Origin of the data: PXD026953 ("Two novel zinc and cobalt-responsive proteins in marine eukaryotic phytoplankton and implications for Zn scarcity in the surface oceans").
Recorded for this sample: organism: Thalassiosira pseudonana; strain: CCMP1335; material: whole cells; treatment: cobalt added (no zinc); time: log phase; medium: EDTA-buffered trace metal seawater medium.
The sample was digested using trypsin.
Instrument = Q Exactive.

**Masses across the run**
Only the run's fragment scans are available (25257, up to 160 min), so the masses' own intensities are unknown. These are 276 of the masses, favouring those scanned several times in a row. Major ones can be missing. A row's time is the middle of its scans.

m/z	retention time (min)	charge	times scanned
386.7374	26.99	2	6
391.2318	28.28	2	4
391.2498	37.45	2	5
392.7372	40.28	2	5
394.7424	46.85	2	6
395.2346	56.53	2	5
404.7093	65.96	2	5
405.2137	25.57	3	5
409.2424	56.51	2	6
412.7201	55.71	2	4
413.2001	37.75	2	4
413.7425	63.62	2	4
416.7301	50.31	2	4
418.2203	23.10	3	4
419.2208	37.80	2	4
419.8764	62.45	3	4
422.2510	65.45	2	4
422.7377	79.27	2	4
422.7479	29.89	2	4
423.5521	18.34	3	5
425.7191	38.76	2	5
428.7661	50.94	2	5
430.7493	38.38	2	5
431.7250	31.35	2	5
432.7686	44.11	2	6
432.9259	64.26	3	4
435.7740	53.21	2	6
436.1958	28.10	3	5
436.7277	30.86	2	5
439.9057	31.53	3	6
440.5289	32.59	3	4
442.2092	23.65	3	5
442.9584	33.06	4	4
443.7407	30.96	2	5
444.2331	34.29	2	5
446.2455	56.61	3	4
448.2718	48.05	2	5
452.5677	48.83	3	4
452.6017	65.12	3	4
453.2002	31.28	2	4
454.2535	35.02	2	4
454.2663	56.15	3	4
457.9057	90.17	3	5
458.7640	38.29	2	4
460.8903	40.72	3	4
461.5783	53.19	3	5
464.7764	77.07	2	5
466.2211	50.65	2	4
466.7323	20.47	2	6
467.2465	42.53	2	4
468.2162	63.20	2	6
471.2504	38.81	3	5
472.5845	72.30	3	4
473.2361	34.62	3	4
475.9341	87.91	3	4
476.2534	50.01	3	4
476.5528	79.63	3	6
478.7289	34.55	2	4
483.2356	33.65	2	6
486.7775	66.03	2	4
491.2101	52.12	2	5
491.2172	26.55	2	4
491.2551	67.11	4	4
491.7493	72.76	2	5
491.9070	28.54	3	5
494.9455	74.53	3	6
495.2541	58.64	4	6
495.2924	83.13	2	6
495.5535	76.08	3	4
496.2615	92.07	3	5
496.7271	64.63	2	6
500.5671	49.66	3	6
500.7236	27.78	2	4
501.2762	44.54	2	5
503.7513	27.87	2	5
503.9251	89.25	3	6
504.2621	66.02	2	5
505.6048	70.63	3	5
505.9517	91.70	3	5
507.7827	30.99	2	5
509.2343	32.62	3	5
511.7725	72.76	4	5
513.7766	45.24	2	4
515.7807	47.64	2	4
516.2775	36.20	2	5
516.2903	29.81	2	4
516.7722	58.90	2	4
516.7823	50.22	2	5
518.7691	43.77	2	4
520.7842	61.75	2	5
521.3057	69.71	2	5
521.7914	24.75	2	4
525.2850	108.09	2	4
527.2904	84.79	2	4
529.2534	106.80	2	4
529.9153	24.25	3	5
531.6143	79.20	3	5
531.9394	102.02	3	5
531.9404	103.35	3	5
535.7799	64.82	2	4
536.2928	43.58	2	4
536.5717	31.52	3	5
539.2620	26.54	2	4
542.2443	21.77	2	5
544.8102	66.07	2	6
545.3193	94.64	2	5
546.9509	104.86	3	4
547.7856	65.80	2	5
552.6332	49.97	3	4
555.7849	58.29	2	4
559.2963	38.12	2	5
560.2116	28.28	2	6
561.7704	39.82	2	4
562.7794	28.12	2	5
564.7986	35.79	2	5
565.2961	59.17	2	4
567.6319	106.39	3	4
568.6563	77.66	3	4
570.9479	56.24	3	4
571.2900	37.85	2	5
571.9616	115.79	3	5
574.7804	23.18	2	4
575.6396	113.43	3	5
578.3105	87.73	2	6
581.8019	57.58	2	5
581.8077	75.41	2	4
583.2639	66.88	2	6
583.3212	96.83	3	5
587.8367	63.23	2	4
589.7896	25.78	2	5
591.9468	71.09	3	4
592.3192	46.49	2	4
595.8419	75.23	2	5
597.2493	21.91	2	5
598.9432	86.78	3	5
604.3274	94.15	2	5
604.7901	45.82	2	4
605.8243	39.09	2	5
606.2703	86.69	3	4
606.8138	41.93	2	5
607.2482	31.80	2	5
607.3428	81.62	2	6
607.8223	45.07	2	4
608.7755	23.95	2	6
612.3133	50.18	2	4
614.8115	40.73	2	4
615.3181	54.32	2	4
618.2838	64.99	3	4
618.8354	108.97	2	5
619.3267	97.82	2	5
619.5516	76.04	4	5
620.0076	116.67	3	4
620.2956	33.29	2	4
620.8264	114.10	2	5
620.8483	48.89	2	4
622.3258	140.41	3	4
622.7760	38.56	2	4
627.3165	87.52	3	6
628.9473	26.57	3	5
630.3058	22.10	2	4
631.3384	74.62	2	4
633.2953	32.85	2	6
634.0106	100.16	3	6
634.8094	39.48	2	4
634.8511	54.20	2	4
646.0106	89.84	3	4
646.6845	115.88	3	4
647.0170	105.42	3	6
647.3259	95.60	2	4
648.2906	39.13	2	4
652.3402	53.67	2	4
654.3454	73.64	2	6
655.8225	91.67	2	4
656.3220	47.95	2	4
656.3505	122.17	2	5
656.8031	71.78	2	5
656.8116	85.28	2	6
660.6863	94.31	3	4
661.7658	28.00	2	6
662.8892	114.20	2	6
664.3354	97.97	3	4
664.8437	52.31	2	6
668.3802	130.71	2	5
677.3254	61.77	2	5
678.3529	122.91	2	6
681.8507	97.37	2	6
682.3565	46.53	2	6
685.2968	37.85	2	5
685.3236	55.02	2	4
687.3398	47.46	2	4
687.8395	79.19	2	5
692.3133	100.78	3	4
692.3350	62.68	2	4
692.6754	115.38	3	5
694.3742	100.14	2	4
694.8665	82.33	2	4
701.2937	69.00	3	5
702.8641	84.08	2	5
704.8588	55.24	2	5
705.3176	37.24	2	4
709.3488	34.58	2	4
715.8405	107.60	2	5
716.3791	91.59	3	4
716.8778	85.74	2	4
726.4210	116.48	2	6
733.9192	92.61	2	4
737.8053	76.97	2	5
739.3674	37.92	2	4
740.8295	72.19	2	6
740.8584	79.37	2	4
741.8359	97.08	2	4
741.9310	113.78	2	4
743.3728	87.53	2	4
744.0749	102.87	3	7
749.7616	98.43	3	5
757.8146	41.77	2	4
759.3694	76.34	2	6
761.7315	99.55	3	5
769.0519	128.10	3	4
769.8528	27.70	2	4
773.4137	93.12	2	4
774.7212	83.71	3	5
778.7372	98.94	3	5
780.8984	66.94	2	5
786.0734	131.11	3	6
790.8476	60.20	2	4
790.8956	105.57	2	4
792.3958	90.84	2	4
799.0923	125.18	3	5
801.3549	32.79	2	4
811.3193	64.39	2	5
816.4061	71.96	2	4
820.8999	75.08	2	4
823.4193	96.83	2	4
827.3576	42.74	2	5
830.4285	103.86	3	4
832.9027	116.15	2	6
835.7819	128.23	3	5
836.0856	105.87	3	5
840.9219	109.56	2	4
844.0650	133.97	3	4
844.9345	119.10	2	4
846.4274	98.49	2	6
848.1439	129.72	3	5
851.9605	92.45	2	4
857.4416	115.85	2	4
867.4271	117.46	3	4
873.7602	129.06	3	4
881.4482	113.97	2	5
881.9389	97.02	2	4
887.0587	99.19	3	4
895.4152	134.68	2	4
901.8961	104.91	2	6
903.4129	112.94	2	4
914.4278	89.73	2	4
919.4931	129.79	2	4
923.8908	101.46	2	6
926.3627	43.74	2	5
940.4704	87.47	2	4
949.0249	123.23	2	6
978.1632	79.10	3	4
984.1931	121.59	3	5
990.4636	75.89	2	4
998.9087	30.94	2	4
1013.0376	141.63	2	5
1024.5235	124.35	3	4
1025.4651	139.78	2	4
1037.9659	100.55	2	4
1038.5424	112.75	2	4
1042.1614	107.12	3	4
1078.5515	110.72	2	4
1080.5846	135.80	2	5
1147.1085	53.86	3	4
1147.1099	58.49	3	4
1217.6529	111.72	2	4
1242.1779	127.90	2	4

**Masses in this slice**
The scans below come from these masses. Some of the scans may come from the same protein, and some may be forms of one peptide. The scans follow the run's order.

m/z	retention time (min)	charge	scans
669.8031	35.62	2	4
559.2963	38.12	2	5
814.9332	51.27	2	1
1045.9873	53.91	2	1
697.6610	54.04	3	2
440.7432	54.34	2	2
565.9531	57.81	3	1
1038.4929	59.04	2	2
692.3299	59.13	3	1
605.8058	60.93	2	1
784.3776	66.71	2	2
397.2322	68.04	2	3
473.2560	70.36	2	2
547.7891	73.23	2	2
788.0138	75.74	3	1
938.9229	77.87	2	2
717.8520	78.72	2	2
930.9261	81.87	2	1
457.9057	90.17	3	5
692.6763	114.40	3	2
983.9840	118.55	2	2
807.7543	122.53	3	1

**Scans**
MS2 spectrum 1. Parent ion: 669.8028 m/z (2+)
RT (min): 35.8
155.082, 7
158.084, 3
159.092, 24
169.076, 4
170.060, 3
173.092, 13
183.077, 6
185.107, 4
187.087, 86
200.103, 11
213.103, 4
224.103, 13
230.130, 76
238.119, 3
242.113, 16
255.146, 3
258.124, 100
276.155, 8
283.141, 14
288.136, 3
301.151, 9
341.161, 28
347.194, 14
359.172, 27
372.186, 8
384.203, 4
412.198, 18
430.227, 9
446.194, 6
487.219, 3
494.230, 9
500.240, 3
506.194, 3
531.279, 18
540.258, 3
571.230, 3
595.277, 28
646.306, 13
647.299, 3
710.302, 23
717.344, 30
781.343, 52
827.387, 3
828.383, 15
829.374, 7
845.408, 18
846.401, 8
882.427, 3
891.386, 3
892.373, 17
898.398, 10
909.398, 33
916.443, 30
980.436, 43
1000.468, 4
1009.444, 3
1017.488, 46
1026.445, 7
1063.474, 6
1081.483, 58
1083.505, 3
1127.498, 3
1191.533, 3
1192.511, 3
Identified fragments:
* 276.16 = y2 +EK
* 347.19 = y3 +A
* 494.23 = y4 +M(ox)
* 595.28 = y5 +T
* 710.30 = y6 +D
* 781.34 = y7 +A
* 909.40 = y8 +Q
* 980.44 = y9 +A
* 1081.48 = y10 +T
* 258.12 = b2 +AW
* 359.17 = b3 +T
* 531.28 = y5-CH4SO
* 646.31 = y6-CH4SO
* 717.34 = y7-CH4SO
* 891.39 = y8-H2O
* 892.37 = y8-NH3
* 446.19 = y8-H2O++
* 916.44 = y9-CH4SO
* 1017.49 = y10-CH4SO
* 1063.47 = y10-H2O
* 341.16 = b3-H2O
* 412.20 = b4-H2O
* 540.26 = b5-H2O
* 230.13 = a2
* 155.08 = int. TA-H2O
* 173.09 = int. TA
* 200.10 = int. AQ
* 283.14 = int. TAQ-H2O
* 288.14 = int. WT
* 301.15 = int. TAQ
* 372.19 = int. TAQA
* 159.09 = Imm-W
Top hit: AWTAQADTM(ox)AEK (99%)
Protein: Uncharacterized protein (THAPSDRAFT_3817, B8BYV5, Thalassiosira pseudonana)

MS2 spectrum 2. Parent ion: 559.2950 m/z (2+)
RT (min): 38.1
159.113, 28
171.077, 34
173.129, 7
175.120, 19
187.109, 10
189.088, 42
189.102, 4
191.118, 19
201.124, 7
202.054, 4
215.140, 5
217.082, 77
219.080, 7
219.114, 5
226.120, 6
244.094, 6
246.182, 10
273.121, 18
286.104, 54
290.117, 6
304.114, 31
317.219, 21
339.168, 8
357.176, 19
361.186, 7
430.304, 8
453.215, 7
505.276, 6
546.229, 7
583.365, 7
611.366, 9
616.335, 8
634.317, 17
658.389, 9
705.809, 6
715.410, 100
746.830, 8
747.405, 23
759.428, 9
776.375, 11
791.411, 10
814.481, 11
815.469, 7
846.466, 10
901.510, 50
Identified fragments:
* 246.18 = y2 +VK
* 317.22 = y3 +A
* 430.30 = y4 +L
* 658.39 = y6 +NN
* 715.41 = y7 +G
* 814.48 = y8 +V
* 901.51 = y9 +S
* 217.08 = b2 +TD
* 304.11 = b3 +S
* 286.10 = b3-H2O
* 189.09 = a2
* 159.11 = int. SV-CO
* 187.11 = int. SV
Top hit: TDSVGNNLAVK (99%)
Protein: Uncharacterized protein (THAPSDRAFT_8713, B8LBT9, Thalassiosira pseudonana)

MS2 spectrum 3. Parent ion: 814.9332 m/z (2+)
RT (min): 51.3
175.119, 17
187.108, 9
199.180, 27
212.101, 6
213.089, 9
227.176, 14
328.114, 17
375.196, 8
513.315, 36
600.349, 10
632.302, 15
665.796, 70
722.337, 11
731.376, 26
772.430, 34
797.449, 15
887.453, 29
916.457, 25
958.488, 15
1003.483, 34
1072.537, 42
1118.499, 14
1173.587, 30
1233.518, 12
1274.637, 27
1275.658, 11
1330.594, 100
Identified fragments:
* 175.12 = y1 +R
* 513.32 = y4 +PIQ
* 600.35 = y5 +S
* 772.43 = y7 +TA
* 887.45 = y8 +D
* 1072.54 = y10 +NA
* 1173.59 = y11 +T
* 1274.64 = y12 +T
* 227.18 = b2 +LL
* 958.49 = b9
* 199.18 = a2
Top hit: LLQTTNADTASPIQR (99%)
Protein: Plastid lipid-associated protein/fibrillin conserved domain-containing protein (THAPSDRAFT_5555, B8C387, Thalassiosira pseudonana)
Probably co-isolated: VSIPDDSGQVQEAER, 2+, precursor 815.39. Ions: b2 187.11, y3 375.20, y5 632.30, y9 1003.48, y12 1330.59

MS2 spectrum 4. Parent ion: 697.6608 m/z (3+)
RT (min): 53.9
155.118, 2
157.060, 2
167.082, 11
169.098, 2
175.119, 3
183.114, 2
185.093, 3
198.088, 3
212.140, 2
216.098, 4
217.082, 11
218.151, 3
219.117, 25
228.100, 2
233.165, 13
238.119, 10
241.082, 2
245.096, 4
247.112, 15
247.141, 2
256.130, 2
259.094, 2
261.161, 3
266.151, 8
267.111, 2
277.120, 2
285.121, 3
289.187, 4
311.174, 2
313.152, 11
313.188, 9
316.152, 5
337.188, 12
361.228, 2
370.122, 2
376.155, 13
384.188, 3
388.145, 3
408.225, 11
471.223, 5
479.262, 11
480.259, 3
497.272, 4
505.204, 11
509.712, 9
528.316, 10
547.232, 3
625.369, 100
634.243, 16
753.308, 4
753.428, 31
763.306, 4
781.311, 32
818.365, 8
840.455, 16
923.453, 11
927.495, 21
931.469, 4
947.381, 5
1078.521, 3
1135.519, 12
Identified fragments:
* 218.15 = y2 +AK
* 289.19 = y3 +A
* 528.32 = y6 +PAA
* 625.37 = y7 +P
* 313.19 = y7++
* 753.43 = y9 +GA
* 840.46 = y10 +S
* 927.50 = y11 +S
* 247.11 = b2 +M(ox)V
* 376.16 = b3 +E
* 505.20 = b4 +E
* 634.24 = b5 +E
* 781.31 = b6 +F
* 183.11 = b2-CH4SO
* 763.31 = b6-H2O
* 947.38 = b8-H2O
* 219.12 = a2
* 167.08 = int. PS-H2O
* 169.10 = int. AP
* 185.09 = int. PS
* 198.09 = int. SAG-H2O
* 216.10 = int. SAG
* 238.12 = int. PSA-H2O
* 241.08 = int. EE-H2O
* 256.13 = int. PSA
* 259.09 = int. EE
* 266.15 = int. APP
* 277.12 = int. EF
* 311.17 = int. PAAA
* 313.15 = int. PSAG
* 337.19 = int. APPA
* 384.19 = int. PSAGA
* 408.23 = int. PPAAA
* 471.22 = int. PSAGAS
* 479.26 = int. PPAAAA
Top hit: M(ox)VEEEFPSAGASSGAPPAAAAK (99%)
Protein: Peptidase M16 N-terminal domain-containing protein (THAPSDRAFT_23111, B8C5T0, Thalassiosira pseudonana)

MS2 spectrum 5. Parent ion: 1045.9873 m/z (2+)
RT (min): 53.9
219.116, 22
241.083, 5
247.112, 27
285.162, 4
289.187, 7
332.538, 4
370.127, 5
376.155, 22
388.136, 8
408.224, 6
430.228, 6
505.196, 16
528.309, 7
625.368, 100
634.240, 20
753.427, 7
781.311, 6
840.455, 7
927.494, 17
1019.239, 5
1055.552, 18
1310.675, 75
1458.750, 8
The same neutral mass as scan 4, in a different charge state and at about the same time. Recurring here: scan 4's b5, b6, y3, y6, y7, y9, y10 and y11.
Identified fragments:
* 289.19 = y3 +AAK
* 528.31 = y6 +PAA
* 625.37 = y7 +P
* 753.43 = y9 +GA
* 840.46 = y10 +S
* 927.49 = y11 +S
* 1055.55 = y13 +GA
* 1310.68 = y16 +PSA
* 247.11 = b2 +M(ox)V
* 376.16 = b3 +E
* 505.20 = b4 +E
* 634.24 = b5 +E
* 781.31 = b6 +F
* 219.12 = a2
* 370.13 = int. EEE-H2O
* 388.14 = int. EEE
* 408.22 = int. PPAAA
Top hit: M(ox)VEEEFPSAGASSGAPPAAAAK (99%)
Protein: Peptidase M16 N-terminal domain-containing protein (THAPSDRAFT_23111, B8C5T0, Thalassiosira pseudonana)

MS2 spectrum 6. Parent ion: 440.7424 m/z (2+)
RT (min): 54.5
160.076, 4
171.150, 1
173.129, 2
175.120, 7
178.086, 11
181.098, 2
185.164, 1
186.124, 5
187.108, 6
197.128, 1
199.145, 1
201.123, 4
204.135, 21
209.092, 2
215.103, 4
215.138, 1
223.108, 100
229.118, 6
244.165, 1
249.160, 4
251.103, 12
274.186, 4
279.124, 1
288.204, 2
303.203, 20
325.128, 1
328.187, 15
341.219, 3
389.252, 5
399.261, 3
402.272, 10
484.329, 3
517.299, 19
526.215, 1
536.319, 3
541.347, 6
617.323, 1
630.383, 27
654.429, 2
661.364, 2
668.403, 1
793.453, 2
Identified fragments:
* 204.14 = y2 +GK
* 303.20 = y3 +V
* 402.27 = y4 +V
* 517.30 = y5 +D
* 630.38 = y6 +I
* 793.45 = y7 +Y
* 251.10 = b2 +SY
* 186.12 = y2-H2O
* 187.11 = y2-NH3
* 223.11 = a2
* 171.15 = int. VV-CO
* 199.15 = int. VV
* 201.12 = int. ID-CO
* 215.10 = int. DV
* 229.12 = int. ID
* 328.19 = int. IDV
Top hit: SYIDVVGK (99%)
Protein: ATP synthase subunit alpha, chloroplastic (atpA, A0T0P4, Thalassiosira pseudonana)

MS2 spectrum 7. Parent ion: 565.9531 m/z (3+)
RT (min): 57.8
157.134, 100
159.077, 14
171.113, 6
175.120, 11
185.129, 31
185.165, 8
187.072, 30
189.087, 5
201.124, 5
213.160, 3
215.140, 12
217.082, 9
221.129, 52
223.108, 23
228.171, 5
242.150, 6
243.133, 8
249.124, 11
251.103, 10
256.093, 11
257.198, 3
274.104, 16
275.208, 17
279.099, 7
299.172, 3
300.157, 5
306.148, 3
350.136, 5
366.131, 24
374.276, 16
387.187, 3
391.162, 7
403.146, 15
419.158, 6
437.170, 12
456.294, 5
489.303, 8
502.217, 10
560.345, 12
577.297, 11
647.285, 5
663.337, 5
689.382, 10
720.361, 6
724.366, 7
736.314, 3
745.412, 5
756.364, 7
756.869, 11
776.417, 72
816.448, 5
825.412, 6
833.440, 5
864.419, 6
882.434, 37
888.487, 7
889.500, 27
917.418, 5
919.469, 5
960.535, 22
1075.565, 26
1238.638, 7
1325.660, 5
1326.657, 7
Identified fragments:
* 275.21 = y2 +KK
* 374.28 = y3 +V
* 489.30 = y4 +D
* 560.35 = y5 +A
* 689.38 = y6 +E
* 776.42 = y7 +S
* 889.50 = y8 +I
* 960.54 = y9 +A
* 1075.57 = y10 +D
* 1238.64 = y11 +Y
* 1325.66 = y12 +S
* 663.34 = y12++
* 756.36 = y14++ +GE
* 185.13 = b2 +AL
* 242.15 = b3 +G
* 736.31 = b7
* 257.20 = y2-H2O
* 157.13 = a2
* 159.08 = int. GE-CO
* 171.11 = int. LG
* 187.07 = int. GE
* 189.09 = int. ES-CO
* 201.12 = int. IS
* 217.08 = int. ES
* 223.11 = int. SY-CO
* 228.17 = int. VK
* 251.10 = int. SY
* 256.09 = int. GES-H2O
* 274.10 = int. GES
* 279.10 = int. YD
* 300.16 = int. LGE
* 350.14 = int. YDA
* 366.13 = int. SYD
* 387.19 = int. LGES
* 403.15 = int. SEAD
* 437.17 = int. GESY
* 756.87 = y14++ iso1
* 1326.66 = y12 iso1
Top hit: ALGESYDAISEADVKK (99%)
Protein: Peptidase M16 N-terminal domain-containing protein (THAPSDRAFT_23111, B8C5T0, Thalassiosira pseudonana)
Probably co-isolated: TFGTFTETAR, 2+, precursor 565.78. Ions: y1 175.12, b2 249.12, b3 306.15, y5 577.30, y6 724.37, y7 825.41, y8 882.43

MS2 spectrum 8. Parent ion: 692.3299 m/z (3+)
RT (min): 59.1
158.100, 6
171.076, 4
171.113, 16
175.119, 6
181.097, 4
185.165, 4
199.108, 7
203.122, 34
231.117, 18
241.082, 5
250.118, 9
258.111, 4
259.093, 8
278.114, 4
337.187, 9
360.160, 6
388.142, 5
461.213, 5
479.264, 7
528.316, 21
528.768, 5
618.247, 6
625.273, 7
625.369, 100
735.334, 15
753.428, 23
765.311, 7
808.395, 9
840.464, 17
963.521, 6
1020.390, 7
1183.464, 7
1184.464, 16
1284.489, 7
Compared with scan 5, the neutral mass is about 15.99 Da lighter. Shared peaks include that scan's y6, y7, y9 and y10. Moved by the same mass: that scan's b2 to 231.12, b3 to 360.16, b5 to 618.25, b6 to 765.31.
Identified fragments:
* 528.32 = y6
* 625.37 = y7 +P
* 753.43 = y9 +GA
* 840.46 = y10 +S
* 231.12 = b2 +MV
* 360.16 = b3 +E
* 618.25 = b5 +EE
* 765.31 = b6 +F
* 203.12 = a2
* 241.08 = int. EE-H2O
* 259.09 = int. EE
* 337.19 = int. APPA
* 479.26 = int. PPAAAA
Top hit: MVEEEFPSAGASSGAPPAAAAK (90%)
Protein: Peptidase M16 N-terminal domain-containing protein (THAPSDRAFT_23111, B8C5T0, Thalassiosira pseudonana)

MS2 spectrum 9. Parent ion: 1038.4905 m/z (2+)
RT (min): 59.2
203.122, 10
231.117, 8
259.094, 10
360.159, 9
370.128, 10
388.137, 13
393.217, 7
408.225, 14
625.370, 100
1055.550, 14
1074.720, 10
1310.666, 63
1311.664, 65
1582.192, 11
Identified fragments:
* 625.37 = y7
* 1055.55 = y13
* 1310.67 = y16 +PSA
* 231.12 = b2 +MV
* 360.16 = b3 +E
* 203.12 = a2
* 259.09 = int. EE
* 370.13 = int. EEE-H2O
* 388.14 = int. EEE
* 408.23 = int. PPAAA
* 1311.66 = y16 iso1
Top hit: MVEEEFPSAGASSGAPPAAAAK with an M+1 precursor (60%); or something unlisted (40%)
Protein: Peptidase M16 N-terminal domain-containing protein (THAPSDRAFT_23111, B8C5T0, Thalassiosira pseudonana), if the peptide is right

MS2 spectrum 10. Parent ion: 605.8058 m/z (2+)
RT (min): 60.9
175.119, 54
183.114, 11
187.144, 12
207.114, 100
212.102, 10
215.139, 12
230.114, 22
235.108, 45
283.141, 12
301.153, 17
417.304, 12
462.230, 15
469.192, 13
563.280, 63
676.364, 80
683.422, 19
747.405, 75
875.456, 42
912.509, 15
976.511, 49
Identified fragments:
* 175.12 = y1 +R
* 462.23 = y4 +ESA
* 563.28 = y5 +T
* 676.36 = y6 +L
* 747.41 = y7 +A
* 875.46 = y8 +Q
* 976.51 = y9 +T
* 235.11 = b2 +SF
* 207.11 = a2
* 187.14 = int. LT-CO
* 212.10 = int. TQ-H2O
* 215.14 = int. LT
* 230.11 = int. TQ
* 283.14 = int. TQA-H2O
* 301.15 = int. TQA
Top hit: SFTQALTESAR (99%)
Protein: Small ribosomal subunit protein mS29 (THAPSDRAFT_22627, B8C266, Thalassiosira pseudonana)

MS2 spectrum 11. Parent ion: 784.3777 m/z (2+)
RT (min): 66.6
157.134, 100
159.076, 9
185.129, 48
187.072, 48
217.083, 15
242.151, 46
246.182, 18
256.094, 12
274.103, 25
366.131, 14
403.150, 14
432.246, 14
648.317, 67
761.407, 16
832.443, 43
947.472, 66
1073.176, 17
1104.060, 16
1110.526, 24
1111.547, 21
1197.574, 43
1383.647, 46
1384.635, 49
Relative to scan 7, the neutral mass is about 128.10 Da lighter. The peaks in common include scan 7's b2 and b3. Moved by the same mass: scan 7's y3 to 246.18 (y2 here), y5 to 432.25 (y4 here), y7 to 648.32 (y6 here), y8 to 761.41 (y7 here), y9 to 832.44 (y8 here).
Identified fragments:
* 246.18 = y2 +VK
* 432.25 = y4 +AD
* 648.32 = y6 +SE
* 761.41 = y7 +I
* 832.44 = y8 +A
* 947.47 = y9 +D
* 1110.53 = y10 +Y
* 1197.57 = y11 +S
* 1383.65 = y13 +GE
* 185.13 = b2 +AL
* 242.15 = b3 +G
* 157.13 = a2
* 159.08 = int. GE-CO
* 187.07 = int. GE
* 217.08 = int. ES
* 256.09 = int. GES-H2O
* 274.10 = int. GES
* 366.13 = int. SYD
* 403.15 = int. SEAD
Top hit: ALGESYDAISEADVK (99%)
Protein: Peptidase M16 N-terminal domain-containing protein (THAPSDRAFT_23111, B8C5T0, Thalassiosira pseudonana)

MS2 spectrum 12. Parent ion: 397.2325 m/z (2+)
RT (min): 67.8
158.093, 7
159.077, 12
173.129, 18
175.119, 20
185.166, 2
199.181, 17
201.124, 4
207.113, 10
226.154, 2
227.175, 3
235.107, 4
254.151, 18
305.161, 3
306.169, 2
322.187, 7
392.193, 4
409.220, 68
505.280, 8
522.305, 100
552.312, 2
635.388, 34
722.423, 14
Identified fragments:
* 175.12 = y1 +R
* 322.19 = y2 +F
* 409.22 = y3 +S
* 522.31 = y4 +I
* 635.39 = y5 +I
* 722.42 = y6 +S
* 159.08 = b2 +AS
* 158.09 = y1-NH3
* 305.16 = y2-NH3
* 392.19 = y3-NH3
* 505.28 = y4-NH3
* 254.15 = b3-H2O
* 173.13 = int. SI-CO
* 199.18 = int. II-CO
* 201.12 = int. SI
* 207.11 = int. SF-CO
* 227.18 = int. II
* 235.11 = int. SF
Top hit: ASIISFR (99%)
Protein: Peptidase M16 N-terminal domain-containing protein (THAPSDRAFT_23111, B8C5T0, Thalassiosira pseudonana)

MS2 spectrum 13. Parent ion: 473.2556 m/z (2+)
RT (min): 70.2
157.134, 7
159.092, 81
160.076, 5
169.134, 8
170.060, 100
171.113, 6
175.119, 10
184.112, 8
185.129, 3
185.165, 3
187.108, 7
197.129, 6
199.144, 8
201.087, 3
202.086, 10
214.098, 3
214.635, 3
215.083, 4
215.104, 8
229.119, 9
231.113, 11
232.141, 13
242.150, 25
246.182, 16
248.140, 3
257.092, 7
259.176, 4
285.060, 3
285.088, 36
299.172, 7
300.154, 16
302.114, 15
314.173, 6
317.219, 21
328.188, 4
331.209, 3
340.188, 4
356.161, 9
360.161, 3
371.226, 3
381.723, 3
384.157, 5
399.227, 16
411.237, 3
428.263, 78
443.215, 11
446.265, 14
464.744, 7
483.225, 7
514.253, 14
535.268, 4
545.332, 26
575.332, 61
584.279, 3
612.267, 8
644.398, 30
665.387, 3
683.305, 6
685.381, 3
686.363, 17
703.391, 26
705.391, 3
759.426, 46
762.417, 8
Identified fragments:
* 246.18 = y2 +VK
* 317.22 = y3 +A
* 446.27 = y4 +E
* 545.33 = y5 +V
* 644.40 = y6 +V
* 759.43 = y7 +D
* 302.11 = b2 +WD
* 464.74 = p-NH3++
* 300.15 = int. VEA
* 314.17 = int. DVV
* 328.19 = int. VVE
* 399.23 = int. VVEA
* 443.22 = int. DVVE
* 159.09 = Imm-W
Top hit: WDVVEAVK (98%)
Protein: Peptidase M16 N-terminal domain-containing protein (THAPSDRAFT_23111, B8C5T0, Thalassiosira pseudonana)

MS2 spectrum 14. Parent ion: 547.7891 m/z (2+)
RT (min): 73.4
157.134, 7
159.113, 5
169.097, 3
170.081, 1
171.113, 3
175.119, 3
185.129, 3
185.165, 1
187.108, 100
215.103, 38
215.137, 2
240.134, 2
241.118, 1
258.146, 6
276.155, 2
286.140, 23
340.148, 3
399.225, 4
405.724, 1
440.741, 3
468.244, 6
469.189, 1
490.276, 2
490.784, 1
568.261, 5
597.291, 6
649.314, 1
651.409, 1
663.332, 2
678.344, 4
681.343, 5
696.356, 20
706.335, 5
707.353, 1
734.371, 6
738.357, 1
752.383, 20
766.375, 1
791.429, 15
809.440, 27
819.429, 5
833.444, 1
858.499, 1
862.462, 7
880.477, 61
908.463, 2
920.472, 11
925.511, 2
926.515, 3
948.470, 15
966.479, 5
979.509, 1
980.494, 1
Identified fragments:
* 276.16 = y2 +EK
* 597.29 = y5 +E(na)GL
* 696.36 = y6 +V
* 809.44 = y7 +L
* 880.48 = y8 +A
* 440.74 = y8++
* 490.28 = y9++ +V
* 215.10 = b2 +DV
* 286.14 = b3 +A
* 399.23 = b4 +L
* 649.31 = b6 +VE(na)
* 706.34 = b7 +G
* 819.43 = b8 +L
* 948.47 = b9 +E
* 678.34 = y6-H2O
* 791.43 = y7-H2O
* 862.46 = y8-H2O
* 187.11 = a2
* 258.15 = a3
* 920.47 = a9
* 157.13 = int. AL-CO
* 171.11 = int. VA
* 185.13 = int. AL
Top hit: DVALVEGLEK + a sodium ion in place of a proton (+21.982 Da) (site open) (90%)
Protein: Uncharacterized protein (THAPSDRAFT_3817, B8BYV5, Thalassiosira pseudonana)

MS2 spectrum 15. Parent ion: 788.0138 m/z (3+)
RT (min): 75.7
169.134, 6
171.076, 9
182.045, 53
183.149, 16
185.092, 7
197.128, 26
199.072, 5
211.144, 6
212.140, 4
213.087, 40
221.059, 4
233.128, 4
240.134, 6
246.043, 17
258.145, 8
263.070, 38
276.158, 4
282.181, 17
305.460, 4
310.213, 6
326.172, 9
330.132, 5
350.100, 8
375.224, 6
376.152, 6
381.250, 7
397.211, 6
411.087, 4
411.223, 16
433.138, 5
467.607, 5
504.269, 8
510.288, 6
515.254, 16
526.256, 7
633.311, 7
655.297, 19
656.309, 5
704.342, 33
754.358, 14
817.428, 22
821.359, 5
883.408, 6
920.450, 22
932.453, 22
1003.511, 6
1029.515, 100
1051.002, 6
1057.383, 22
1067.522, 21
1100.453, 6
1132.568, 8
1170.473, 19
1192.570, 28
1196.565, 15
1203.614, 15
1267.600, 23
Identified fragments:
* 276.16 = y2 +EK
* 375.22 = y3 +V
* 504.27 = y4 +E
* 633.31 = y5 +E
* 704.34 = y6 +A
* 817.43 = y7 +I
* 932.45 = y8 +D
* 1029.52 = y9 +P
* 515.25 = y9++
* 1192.57 = y10 +Y
* 263.07 = b2 +DM(ox)
* 350.10 = b3 +S
* 1057.38 = b9
* 1170.47 = b10 +I
* 258.15 = y2-H2O
* 199.07 = b2-CH4SO
* 433.14 = b4-H2O
* 185.09 = int. PD-CO
* 213.09 = int. PD
* 326.17 = int. PDI
* 330.13 = int. AEE
* 376.15 = int. YPD
* 397.21 = int. PDIA
* 655.30 = int. PDIAEE
Top hit: DM(ox)STSDM(ox)KEIYPDIAEEVEK (99%)
Protein: Uncharacterized protein (THAPSDRAFT_3817, B8BYV5, Thalassiosira pseudonana)

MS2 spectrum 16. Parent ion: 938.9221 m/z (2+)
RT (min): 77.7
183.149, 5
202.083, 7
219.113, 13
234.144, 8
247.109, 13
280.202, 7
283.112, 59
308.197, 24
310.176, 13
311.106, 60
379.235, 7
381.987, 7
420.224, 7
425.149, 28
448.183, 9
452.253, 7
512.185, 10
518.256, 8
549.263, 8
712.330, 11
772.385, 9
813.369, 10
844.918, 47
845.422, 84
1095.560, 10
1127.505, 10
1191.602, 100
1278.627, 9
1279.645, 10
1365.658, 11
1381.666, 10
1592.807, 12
Identified fragments:
* 234.14 = y2 +SK
* 420.22 = y3 +W
* 549.26 = y4 +E
* 712.33 = y5 +Y
* 813.37 = y6 +T
* 1191.60 = y10
* 1278.63 = y11 +S
* 1365.66 = y12 +S
* 311.11 = b2 +M(ox)Y
* 425.15 = b3 +N
* 512.19 = b4 +S
* 247.11 = b2-CH4SO
* 448.18 = b4-CH4SO
* 283.11 = a2
* 202.08 = int. NS
* 379.24 = int. PPAL
Top hit: M(ox)YNSSSPPALTYEWSK (99%)
Protein: Uncharacterized protein (THAPSDRAFT_3817, B8BYV5, Thalassiosira pseudonana)

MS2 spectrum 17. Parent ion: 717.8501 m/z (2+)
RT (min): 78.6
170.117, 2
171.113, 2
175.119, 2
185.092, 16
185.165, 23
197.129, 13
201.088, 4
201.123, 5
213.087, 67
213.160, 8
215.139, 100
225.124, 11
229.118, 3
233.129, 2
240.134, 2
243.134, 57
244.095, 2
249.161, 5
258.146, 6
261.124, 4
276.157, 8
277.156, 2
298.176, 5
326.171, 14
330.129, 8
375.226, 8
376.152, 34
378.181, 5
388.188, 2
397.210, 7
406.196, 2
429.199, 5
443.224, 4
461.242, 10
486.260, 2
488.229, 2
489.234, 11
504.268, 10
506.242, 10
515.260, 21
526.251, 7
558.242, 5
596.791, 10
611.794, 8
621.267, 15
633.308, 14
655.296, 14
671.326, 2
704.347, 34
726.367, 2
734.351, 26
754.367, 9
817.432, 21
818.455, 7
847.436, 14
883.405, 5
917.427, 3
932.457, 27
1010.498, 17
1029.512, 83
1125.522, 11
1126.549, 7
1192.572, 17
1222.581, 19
Relative to scan 15, the neutral mass is about 927.33 Da lighter. Shared peaks include that scan's y4, y5, y6, y7, y8, y9, y9++ and y10. Moved by the same mass: that scan's b10 to 243.13 (b2 here).
Identified fragments:
* 276.16 = y2 +EK
* 375.23 = y3 +V
* 504.27 = y4 +E
* 633.31 = y5 +E
* 704.35 = y6 +A
* 817.43 = y7 +I
* 932.46 = y8 +D
* 1029.51 = y9 +P
* 515.26 = y9++
* 1192.57 = y10 +Y
* 596.79 = y10++
* 243.13 = b2 +EI
* 406.20 = b3 +Y
* 258.15 = y2-H2O
* 486.26 = y4-H2O
* 225.12 = b2-H2O
* 388.19 = b3-H2O
* 215.14 = a2
* 185.09 = int. PD-CO
* 201.09 = int. AE
* 201.12 = int. DI-CO
* 213.09 = int. PD
* 229.12 = int. DI
* 233.13 = int. YP-CO
* 249.16 = int. IY-CO
* 261.12 = int. YP
* 277.16 = int. IY
* 326.17 = int. PDI
* 330.13 = int. AEE
* 376.15 = int. YPD
* 397.21 = int. PDIA
* 429.20 = int. DIAE
* 489.23 = int. IYPD
* 526.25 = int. PDIAE
* 655.30 = int. PDIAEE
Top hit: EIYPDIAEEVEK (99%)
Protein: Uncharacterized protein (THAPSDRAFT_3817, B8BYV5, Thalassiosira pseudonana)

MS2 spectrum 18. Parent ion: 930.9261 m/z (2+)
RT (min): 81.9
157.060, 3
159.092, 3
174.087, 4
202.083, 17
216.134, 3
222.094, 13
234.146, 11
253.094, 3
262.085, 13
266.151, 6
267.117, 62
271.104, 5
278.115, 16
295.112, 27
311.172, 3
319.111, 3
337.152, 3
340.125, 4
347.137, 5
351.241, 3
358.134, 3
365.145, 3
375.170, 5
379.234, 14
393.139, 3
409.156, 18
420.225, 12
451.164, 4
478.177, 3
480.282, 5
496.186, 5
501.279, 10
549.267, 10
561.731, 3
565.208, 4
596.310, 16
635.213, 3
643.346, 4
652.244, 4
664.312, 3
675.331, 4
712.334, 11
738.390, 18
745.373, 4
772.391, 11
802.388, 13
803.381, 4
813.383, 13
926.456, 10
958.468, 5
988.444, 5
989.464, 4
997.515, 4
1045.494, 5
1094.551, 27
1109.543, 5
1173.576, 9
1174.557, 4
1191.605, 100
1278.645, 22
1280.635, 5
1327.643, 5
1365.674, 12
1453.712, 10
Relative to scan 16, the neutral mass is about 15.99 Da lighter. Recurring here: that scan's y2, y3, y4, y5, y6, y10, y11 and y12. Shifted by that mass: scan 16's b2 to 295.11, b3 to 409.16, b4 to 496.19.
Identified fragments:
* 234.15 = y2 +SK
* 420.23 = y3 +W
* 549.27 = y4 +E
* 712.33 = y5 +Y
* 813.38 = y6 +T
* 926.46 = y7 +L
* 997.52 = y8 +A
* 1094.55 = y9 +P
* 1191.61 = y10 +P
* 596.31 = y10++
* 1278.65 = y11 +S
* 1365.67 = y12 +S
* 295.11 = b2 +MY
* 409.16 = b3 +N
* 496.19 = b4 +S
* 216.13 = y2-H2O
* 478.18 = b4-H2O
* 565.21 = b5-H2O
* 652.24 = b6-H2O
* 267.12 = a2
* 174.09 = int. NS-CO
* 202.08 = int. NS
* 266.15 = int. PPA
* 278.12 = int. YN
* 347.14 = int. YNS-H2O
* 365.15 = int. YNS
* 379.23 = int. PPAL
* 480.28 = int. PPALT
* 643.35 = int. PPALTY
* 159.09 = Imm-W
Top hit: MYNSSSPPALTYEWSK (99%)
Protein: Uncharacterized protein (THAPSDRAFT_3817, B8BYV5, Thalassiosira pseudonana)

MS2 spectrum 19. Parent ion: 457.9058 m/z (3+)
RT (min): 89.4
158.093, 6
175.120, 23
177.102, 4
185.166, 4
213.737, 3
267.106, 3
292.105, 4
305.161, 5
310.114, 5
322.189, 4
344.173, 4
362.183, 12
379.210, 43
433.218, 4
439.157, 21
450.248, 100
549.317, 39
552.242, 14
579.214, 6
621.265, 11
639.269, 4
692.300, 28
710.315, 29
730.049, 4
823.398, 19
Identified fragments:
* 175.12 = y1 +R
* 322.19 = y2 +F
* 379.21 = y3 +G
* 450.25 = y4 +A
* 549.32 = y5 +V
* 310.11 = b3 +GDH
* 439.16 = b4 +E
* 552.24 = b5 +L
* 639.27 = b6 +S
* 710.32 = b7 +A
* 823.40 = b8 +L
* 158.09 = y1-NH3
* 305.16 = y2-NH3
* 362.18 = y3-NH3
* 433.22 = y4-NH3
* 292.11 = b3-H2O
* 621.27 = b6-H2O
* 692.30 = b7-H2O
Top hit: GDHELSALVAGFR (99%)
Protein: Uncharacterized protein (THAPSDRAFT_3817, B8BYV5, Thalassiosira pseudonana)

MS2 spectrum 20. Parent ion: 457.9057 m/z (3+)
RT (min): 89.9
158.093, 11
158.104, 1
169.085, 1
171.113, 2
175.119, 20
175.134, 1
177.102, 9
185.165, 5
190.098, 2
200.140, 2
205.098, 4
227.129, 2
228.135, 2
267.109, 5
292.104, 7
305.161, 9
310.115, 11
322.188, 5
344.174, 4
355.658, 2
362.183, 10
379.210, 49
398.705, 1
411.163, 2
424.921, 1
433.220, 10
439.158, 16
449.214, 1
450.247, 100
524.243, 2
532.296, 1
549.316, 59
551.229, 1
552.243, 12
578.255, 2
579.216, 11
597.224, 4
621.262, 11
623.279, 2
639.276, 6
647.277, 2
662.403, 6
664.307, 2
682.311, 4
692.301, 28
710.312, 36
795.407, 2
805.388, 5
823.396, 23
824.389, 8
Same precursor as scan 19. Shared peaks include scan 19's b6, b7, b8, y1, y2, y3, y4 and y5.
Identified fragments:
* 175.12 = y1 +R
* 322.19 = y2 +F
* 379.21 = y3 +G
* 450.25 = y4 +A
* 549.32 = y5 +V
* 662.40 = y6 +L
* 310.12 = b3 +GDH
* 439.16 = b4 +E
* 552.24 = b5 +L
* 639.28 = b6 +S
* 710.31 = b7 +A
* 355.66 = b7++
* 823.40 = b8 +L
* 158.09 = y1-NH3
* 305.16 = y2-NH3
* 362.18 = y3-NH3
* 433.22 = y4-NH3
* 292.10 = b3-H2O
* 621.26 = b6-H2O
* 692.30 = b7-H2O
* 805.39 = b8-H2O
* 411.16 = a4
* 795.41 = a8
* 171.11 = int. VA
* 177.10 = int. GF-CO
* 205.10 = int. GF
* 228.14 = int. VAG
* 267.11 = int. HE
Top hit: GDHELSALVAGFR (99%)
Protein: Uncharacterized protein (THAPSDRAFT_3817, B8BYV5, Thalassiosira pseudonana)

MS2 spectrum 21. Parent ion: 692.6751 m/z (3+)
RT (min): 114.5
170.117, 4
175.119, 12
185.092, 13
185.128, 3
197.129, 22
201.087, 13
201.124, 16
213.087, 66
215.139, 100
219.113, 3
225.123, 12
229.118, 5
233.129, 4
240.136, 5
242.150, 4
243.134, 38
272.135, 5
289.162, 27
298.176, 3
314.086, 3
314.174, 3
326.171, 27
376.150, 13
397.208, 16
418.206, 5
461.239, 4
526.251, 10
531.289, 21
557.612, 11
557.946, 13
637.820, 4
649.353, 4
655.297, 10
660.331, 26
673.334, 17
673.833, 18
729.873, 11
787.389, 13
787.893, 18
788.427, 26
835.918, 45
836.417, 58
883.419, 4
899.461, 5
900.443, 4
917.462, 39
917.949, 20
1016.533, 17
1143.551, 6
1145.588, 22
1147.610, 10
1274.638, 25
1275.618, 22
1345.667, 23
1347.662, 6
Relative to scan 17, this peptide measures about 641.32 Da heavier. The peaks in common include that scan's b2. Moved by the same mass: that scan's y2 to 917.46 (y7 here), y3 to 1016.53 (y8 here), y4 to 1145.59 (y9 here), y5 to 1274.64 (y10 here), y6 to 1345.67 (y11 here).
Identified fragments:
* 175.12 = y1 +R
* 289.16 = y2 +N
* 418.21 = y3 +E
* 531.29 = y4 +I
* 660.33 = y5 +E
* 788.43 = y6 +K
* 917.46 = y7 +E
* 1016.53 = y8 +V
* 1145.59 = y9 +E
* 1274.64 = y10 +E
* 637.82 = y10++
* 1345.67 = y11 +A
* 673.33 = y11++
* 729.87 = y12++ +I
* 787.39 = y13++ +D
* 835.92 = y14++ +P
* 557.61 = y14+++
* 243.13 = b2 +EI
* 272.14 = y2-NH3
* 899.46 = y7-H2O
* 900.44 = y7-NH3
* 225.12 = b2-H2O
* 215.14 = a2
* 185.09 = int. PD-CO
* 185.13 = int. IA
* 201.09 = int. AE
* 201.12 = int. DI-CO
* 213.09 = int. PD
* 229.12 = int. DI
* 314.17 = int. IAE
* 326.17 = int. PDI
* 376.15 = int. YPD
* 397.21 = int. PDIA
* 526.25 = int. PDIAE
* 655.30 = int. PDIAEE
* 557.95 = y14+++ iso1
* 673.83 = y11++ iso1
* 787.89 = y13++ iso1
* 836.42 = y14++ iso1
Top hit: EIYPDIAEEVEKEIENR (99%)
Protein: Uncharacterized protein (THAPSDRAFT_3817, B8BYV5, Thalassiosira pseudonana)

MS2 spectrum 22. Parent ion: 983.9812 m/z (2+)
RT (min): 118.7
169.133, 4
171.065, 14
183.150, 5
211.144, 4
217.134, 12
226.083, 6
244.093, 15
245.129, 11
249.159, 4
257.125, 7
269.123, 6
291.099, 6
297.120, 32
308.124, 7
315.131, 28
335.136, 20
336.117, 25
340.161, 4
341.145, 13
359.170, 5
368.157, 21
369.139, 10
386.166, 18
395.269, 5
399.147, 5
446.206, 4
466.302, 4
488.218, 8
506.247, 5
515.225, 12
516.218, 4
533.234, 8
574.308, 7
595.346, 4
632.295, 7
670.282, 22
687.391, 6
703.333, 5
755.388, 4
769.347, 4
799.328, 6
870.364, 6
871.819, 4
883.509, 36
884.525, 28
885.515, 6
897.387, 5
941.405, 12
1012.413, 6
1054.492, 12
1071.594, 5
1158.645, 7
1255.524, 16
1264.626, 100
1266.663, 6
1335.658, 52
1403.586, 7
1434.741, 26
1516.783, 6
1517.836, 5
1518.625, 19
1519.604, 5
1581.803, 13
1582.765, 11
Identified fragments:
* 670.28 = y5
* 799.33 = y6 +E
* 870.36 = y7 +A
* 941.41 = y8 +A
* 1054.49 = y9 +L
* 1264.63 = y11 +PL
* 1335.66 = y12 +A
* 1434.74 = y13 +V
* 1581.80 = y14 +F
* 244.09 = b2 +EN
* 315.13 = b3 +A
* 386.17 = b4 +A
* 533.23 = b5 +F
* 632.30 = b6 +V
* 703.33 = b7 +A
* 226.08 = b2-H2O
* 297.12 = b3-H2O
* 368.16 = b4-H2O
* 369.14 = b4-NH3
* 515.23 = b5-H2O
* 516.22 = b5-NH3
* 183.15 = int. PL-CO
* 211.14 = int. PL
* 257.13 = int. NAA
* 466.30 = int. PLLAA
* 595.35 = int. PLLAAE
Top hit: ENAAFVAPLLAAEC(cam)SFEK (99%)
Protein: Peptidase M16 N-terminal domain-containing protein (THAPSDRAFT_23111, B8C5T0, Thalassiosira pseudonana)

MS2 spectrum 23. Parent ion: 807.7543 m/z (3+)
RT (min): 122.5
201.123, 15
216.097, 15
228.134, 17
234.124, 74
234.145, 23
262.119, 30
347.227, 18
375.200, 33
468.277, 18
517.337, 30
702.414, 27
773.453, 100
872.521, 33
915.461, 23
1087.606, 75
Identified fragments:
* 234.15 = y2 +SK
* 347.23 = y3 +L
* 517.34 = y5 +GL
* 702.41 = y7 +NA
* 773.45 = y8 +A
* 872.52 = y9 +V
* 1087.61 = y11 +SQ
* 262.12 = b2 +NF
* 375.20 = b3 +L
* 234.12 = a2
* 201.12 = int. LS
* 216.10 = int. SQ
* 228.13 = int. QV
Top hit: NFLESTEETGLLSQVANAGLLSK (90%)
Protein: Uncharacterized protein (THAPSDRAFT_8713, B8LBT9, Thalassiosira pseudonana)

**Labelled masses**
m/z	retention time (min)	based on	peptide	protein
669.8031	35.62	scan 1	AWTAQADTM(ox)AEK	Uncharacterized protein (B8BYV5)
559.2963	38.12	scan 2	TDSVGNNLAVK	Uncharacterized protein (B8LBT9)
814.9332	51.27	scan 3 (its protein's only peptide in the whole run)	LLQTTNADTASPIQR	Plastid lipid-associated protein/fibrillin conserved domain-containing protein (B8C387) (rests on one peptide)
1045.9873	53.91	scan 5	M(ox)VEEEFPSAGASSGAPPAAAAK	Peptidase M16 N-terminal domain-containing protein (B8C5T0)
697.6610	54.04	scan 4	M(ox)VEEEFPSAGASSGAPPAAAAK	Peptidase M16 N-terminal domain-containing protein (B8C5T0)
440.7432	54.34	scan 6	SYIDVVGK	atpA
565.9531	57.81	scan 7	ALGESYDAISEADVKK	Peptidase M16 N-terminal domain-containing protein (B8C5T0)
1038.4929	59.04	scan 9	MVEEEFPSAGASSGAPPAAAAK with an M+1 precursor (uncertain)	Peptidase M16 N-terminal domain-containing protein (B8C5T0), if the peptide is right
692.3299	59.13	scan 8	MVEEEFPSAGASSGAPPAAAAK	Peptidase M16 N-terminal domain-containing protein (B8C5T0)
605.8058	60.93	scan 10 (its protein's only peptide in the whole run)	SFTQALTESAR	Small ribosomal subunit protein mS29 (B8C266) (rests on one peptide)
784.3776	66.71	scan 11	ALGESYDAISEADVK	Peptidase M16 N-terminal domain-containing protein (B8C5T0)
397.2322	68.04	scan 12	ASIISFR	Peptidase M16 N-terminal domain-containing protein (B8C5T0)
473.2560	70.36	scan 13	WDVVEAVK	Peptidase M16 N-terminal domain-containing protein (B8C5T0)
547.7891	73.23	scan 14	DVALVEGLEK, carrying a sodium ion in place of a proton (+21.982 Da) at an undetermined site	Uncharacterized protein (B8BYV5)
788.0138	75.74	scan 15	DM(ox)STSDM(ox)KEIYPDIAEEVEK	Uncharacterized protein (B8BYV5)
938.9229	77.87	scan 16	M(ox)YNSSSPPALTYEWSK	Uncharacterized protein (B8BYV5)
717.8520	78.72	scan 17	EIYPDIAEEVEK	Uncharacterized protein (B8BYV5)
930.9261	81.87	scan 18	MYNSSSPPALTYEWSK	Uncharacterized protein (B8BYV5)
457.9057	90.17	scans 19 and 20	GDHELSALVAGFR	Uncharacterized protein (B8BYV5)
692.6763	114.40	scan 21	EIYPDIAEEVEKEIENR	Uncharacterized protein (B8BYV5)
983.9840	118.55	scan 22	ENAAFVAPLLAAEC(cam)SFEK	Peptidase M16 N-terminal domain-containing protein (B8C5T0)
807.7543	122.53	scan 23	NFLESTEETGLLSQVANAGLLSK	Uncharacterized protein (B8LBT9)

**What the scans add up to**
- Scans 1, 14, 15, 16, 17, 18, 19, 20 and 21: 7 peptides of Uncharacterized protein (THAPSDRAFT_3817, B8BYV5, Thalassiosira pseudonana). These scans cover residues 61-85, 104-129 and 171-195 of its 442 residues.
- Scans 2 and 23: 2 peptides of Uncharacterized protein (THAPSDRAFT_8713, B8LBT9, Thalassiosira pseudonana). These scans cover residues 38-71 of its 195 residues.
- Scans 4, 5, 7, 8, 11, 12, 13 and 22: 6 peptides of Peptidase M16 N-terminal domain-containing protein (THAPSDRAFT_23111, B8C5T0, Thalassiosira pseudonana). These scans cover residues 133-158, 202-208, 233-254 and 379-394 of its 426 residues. Scan 9 may belong here too.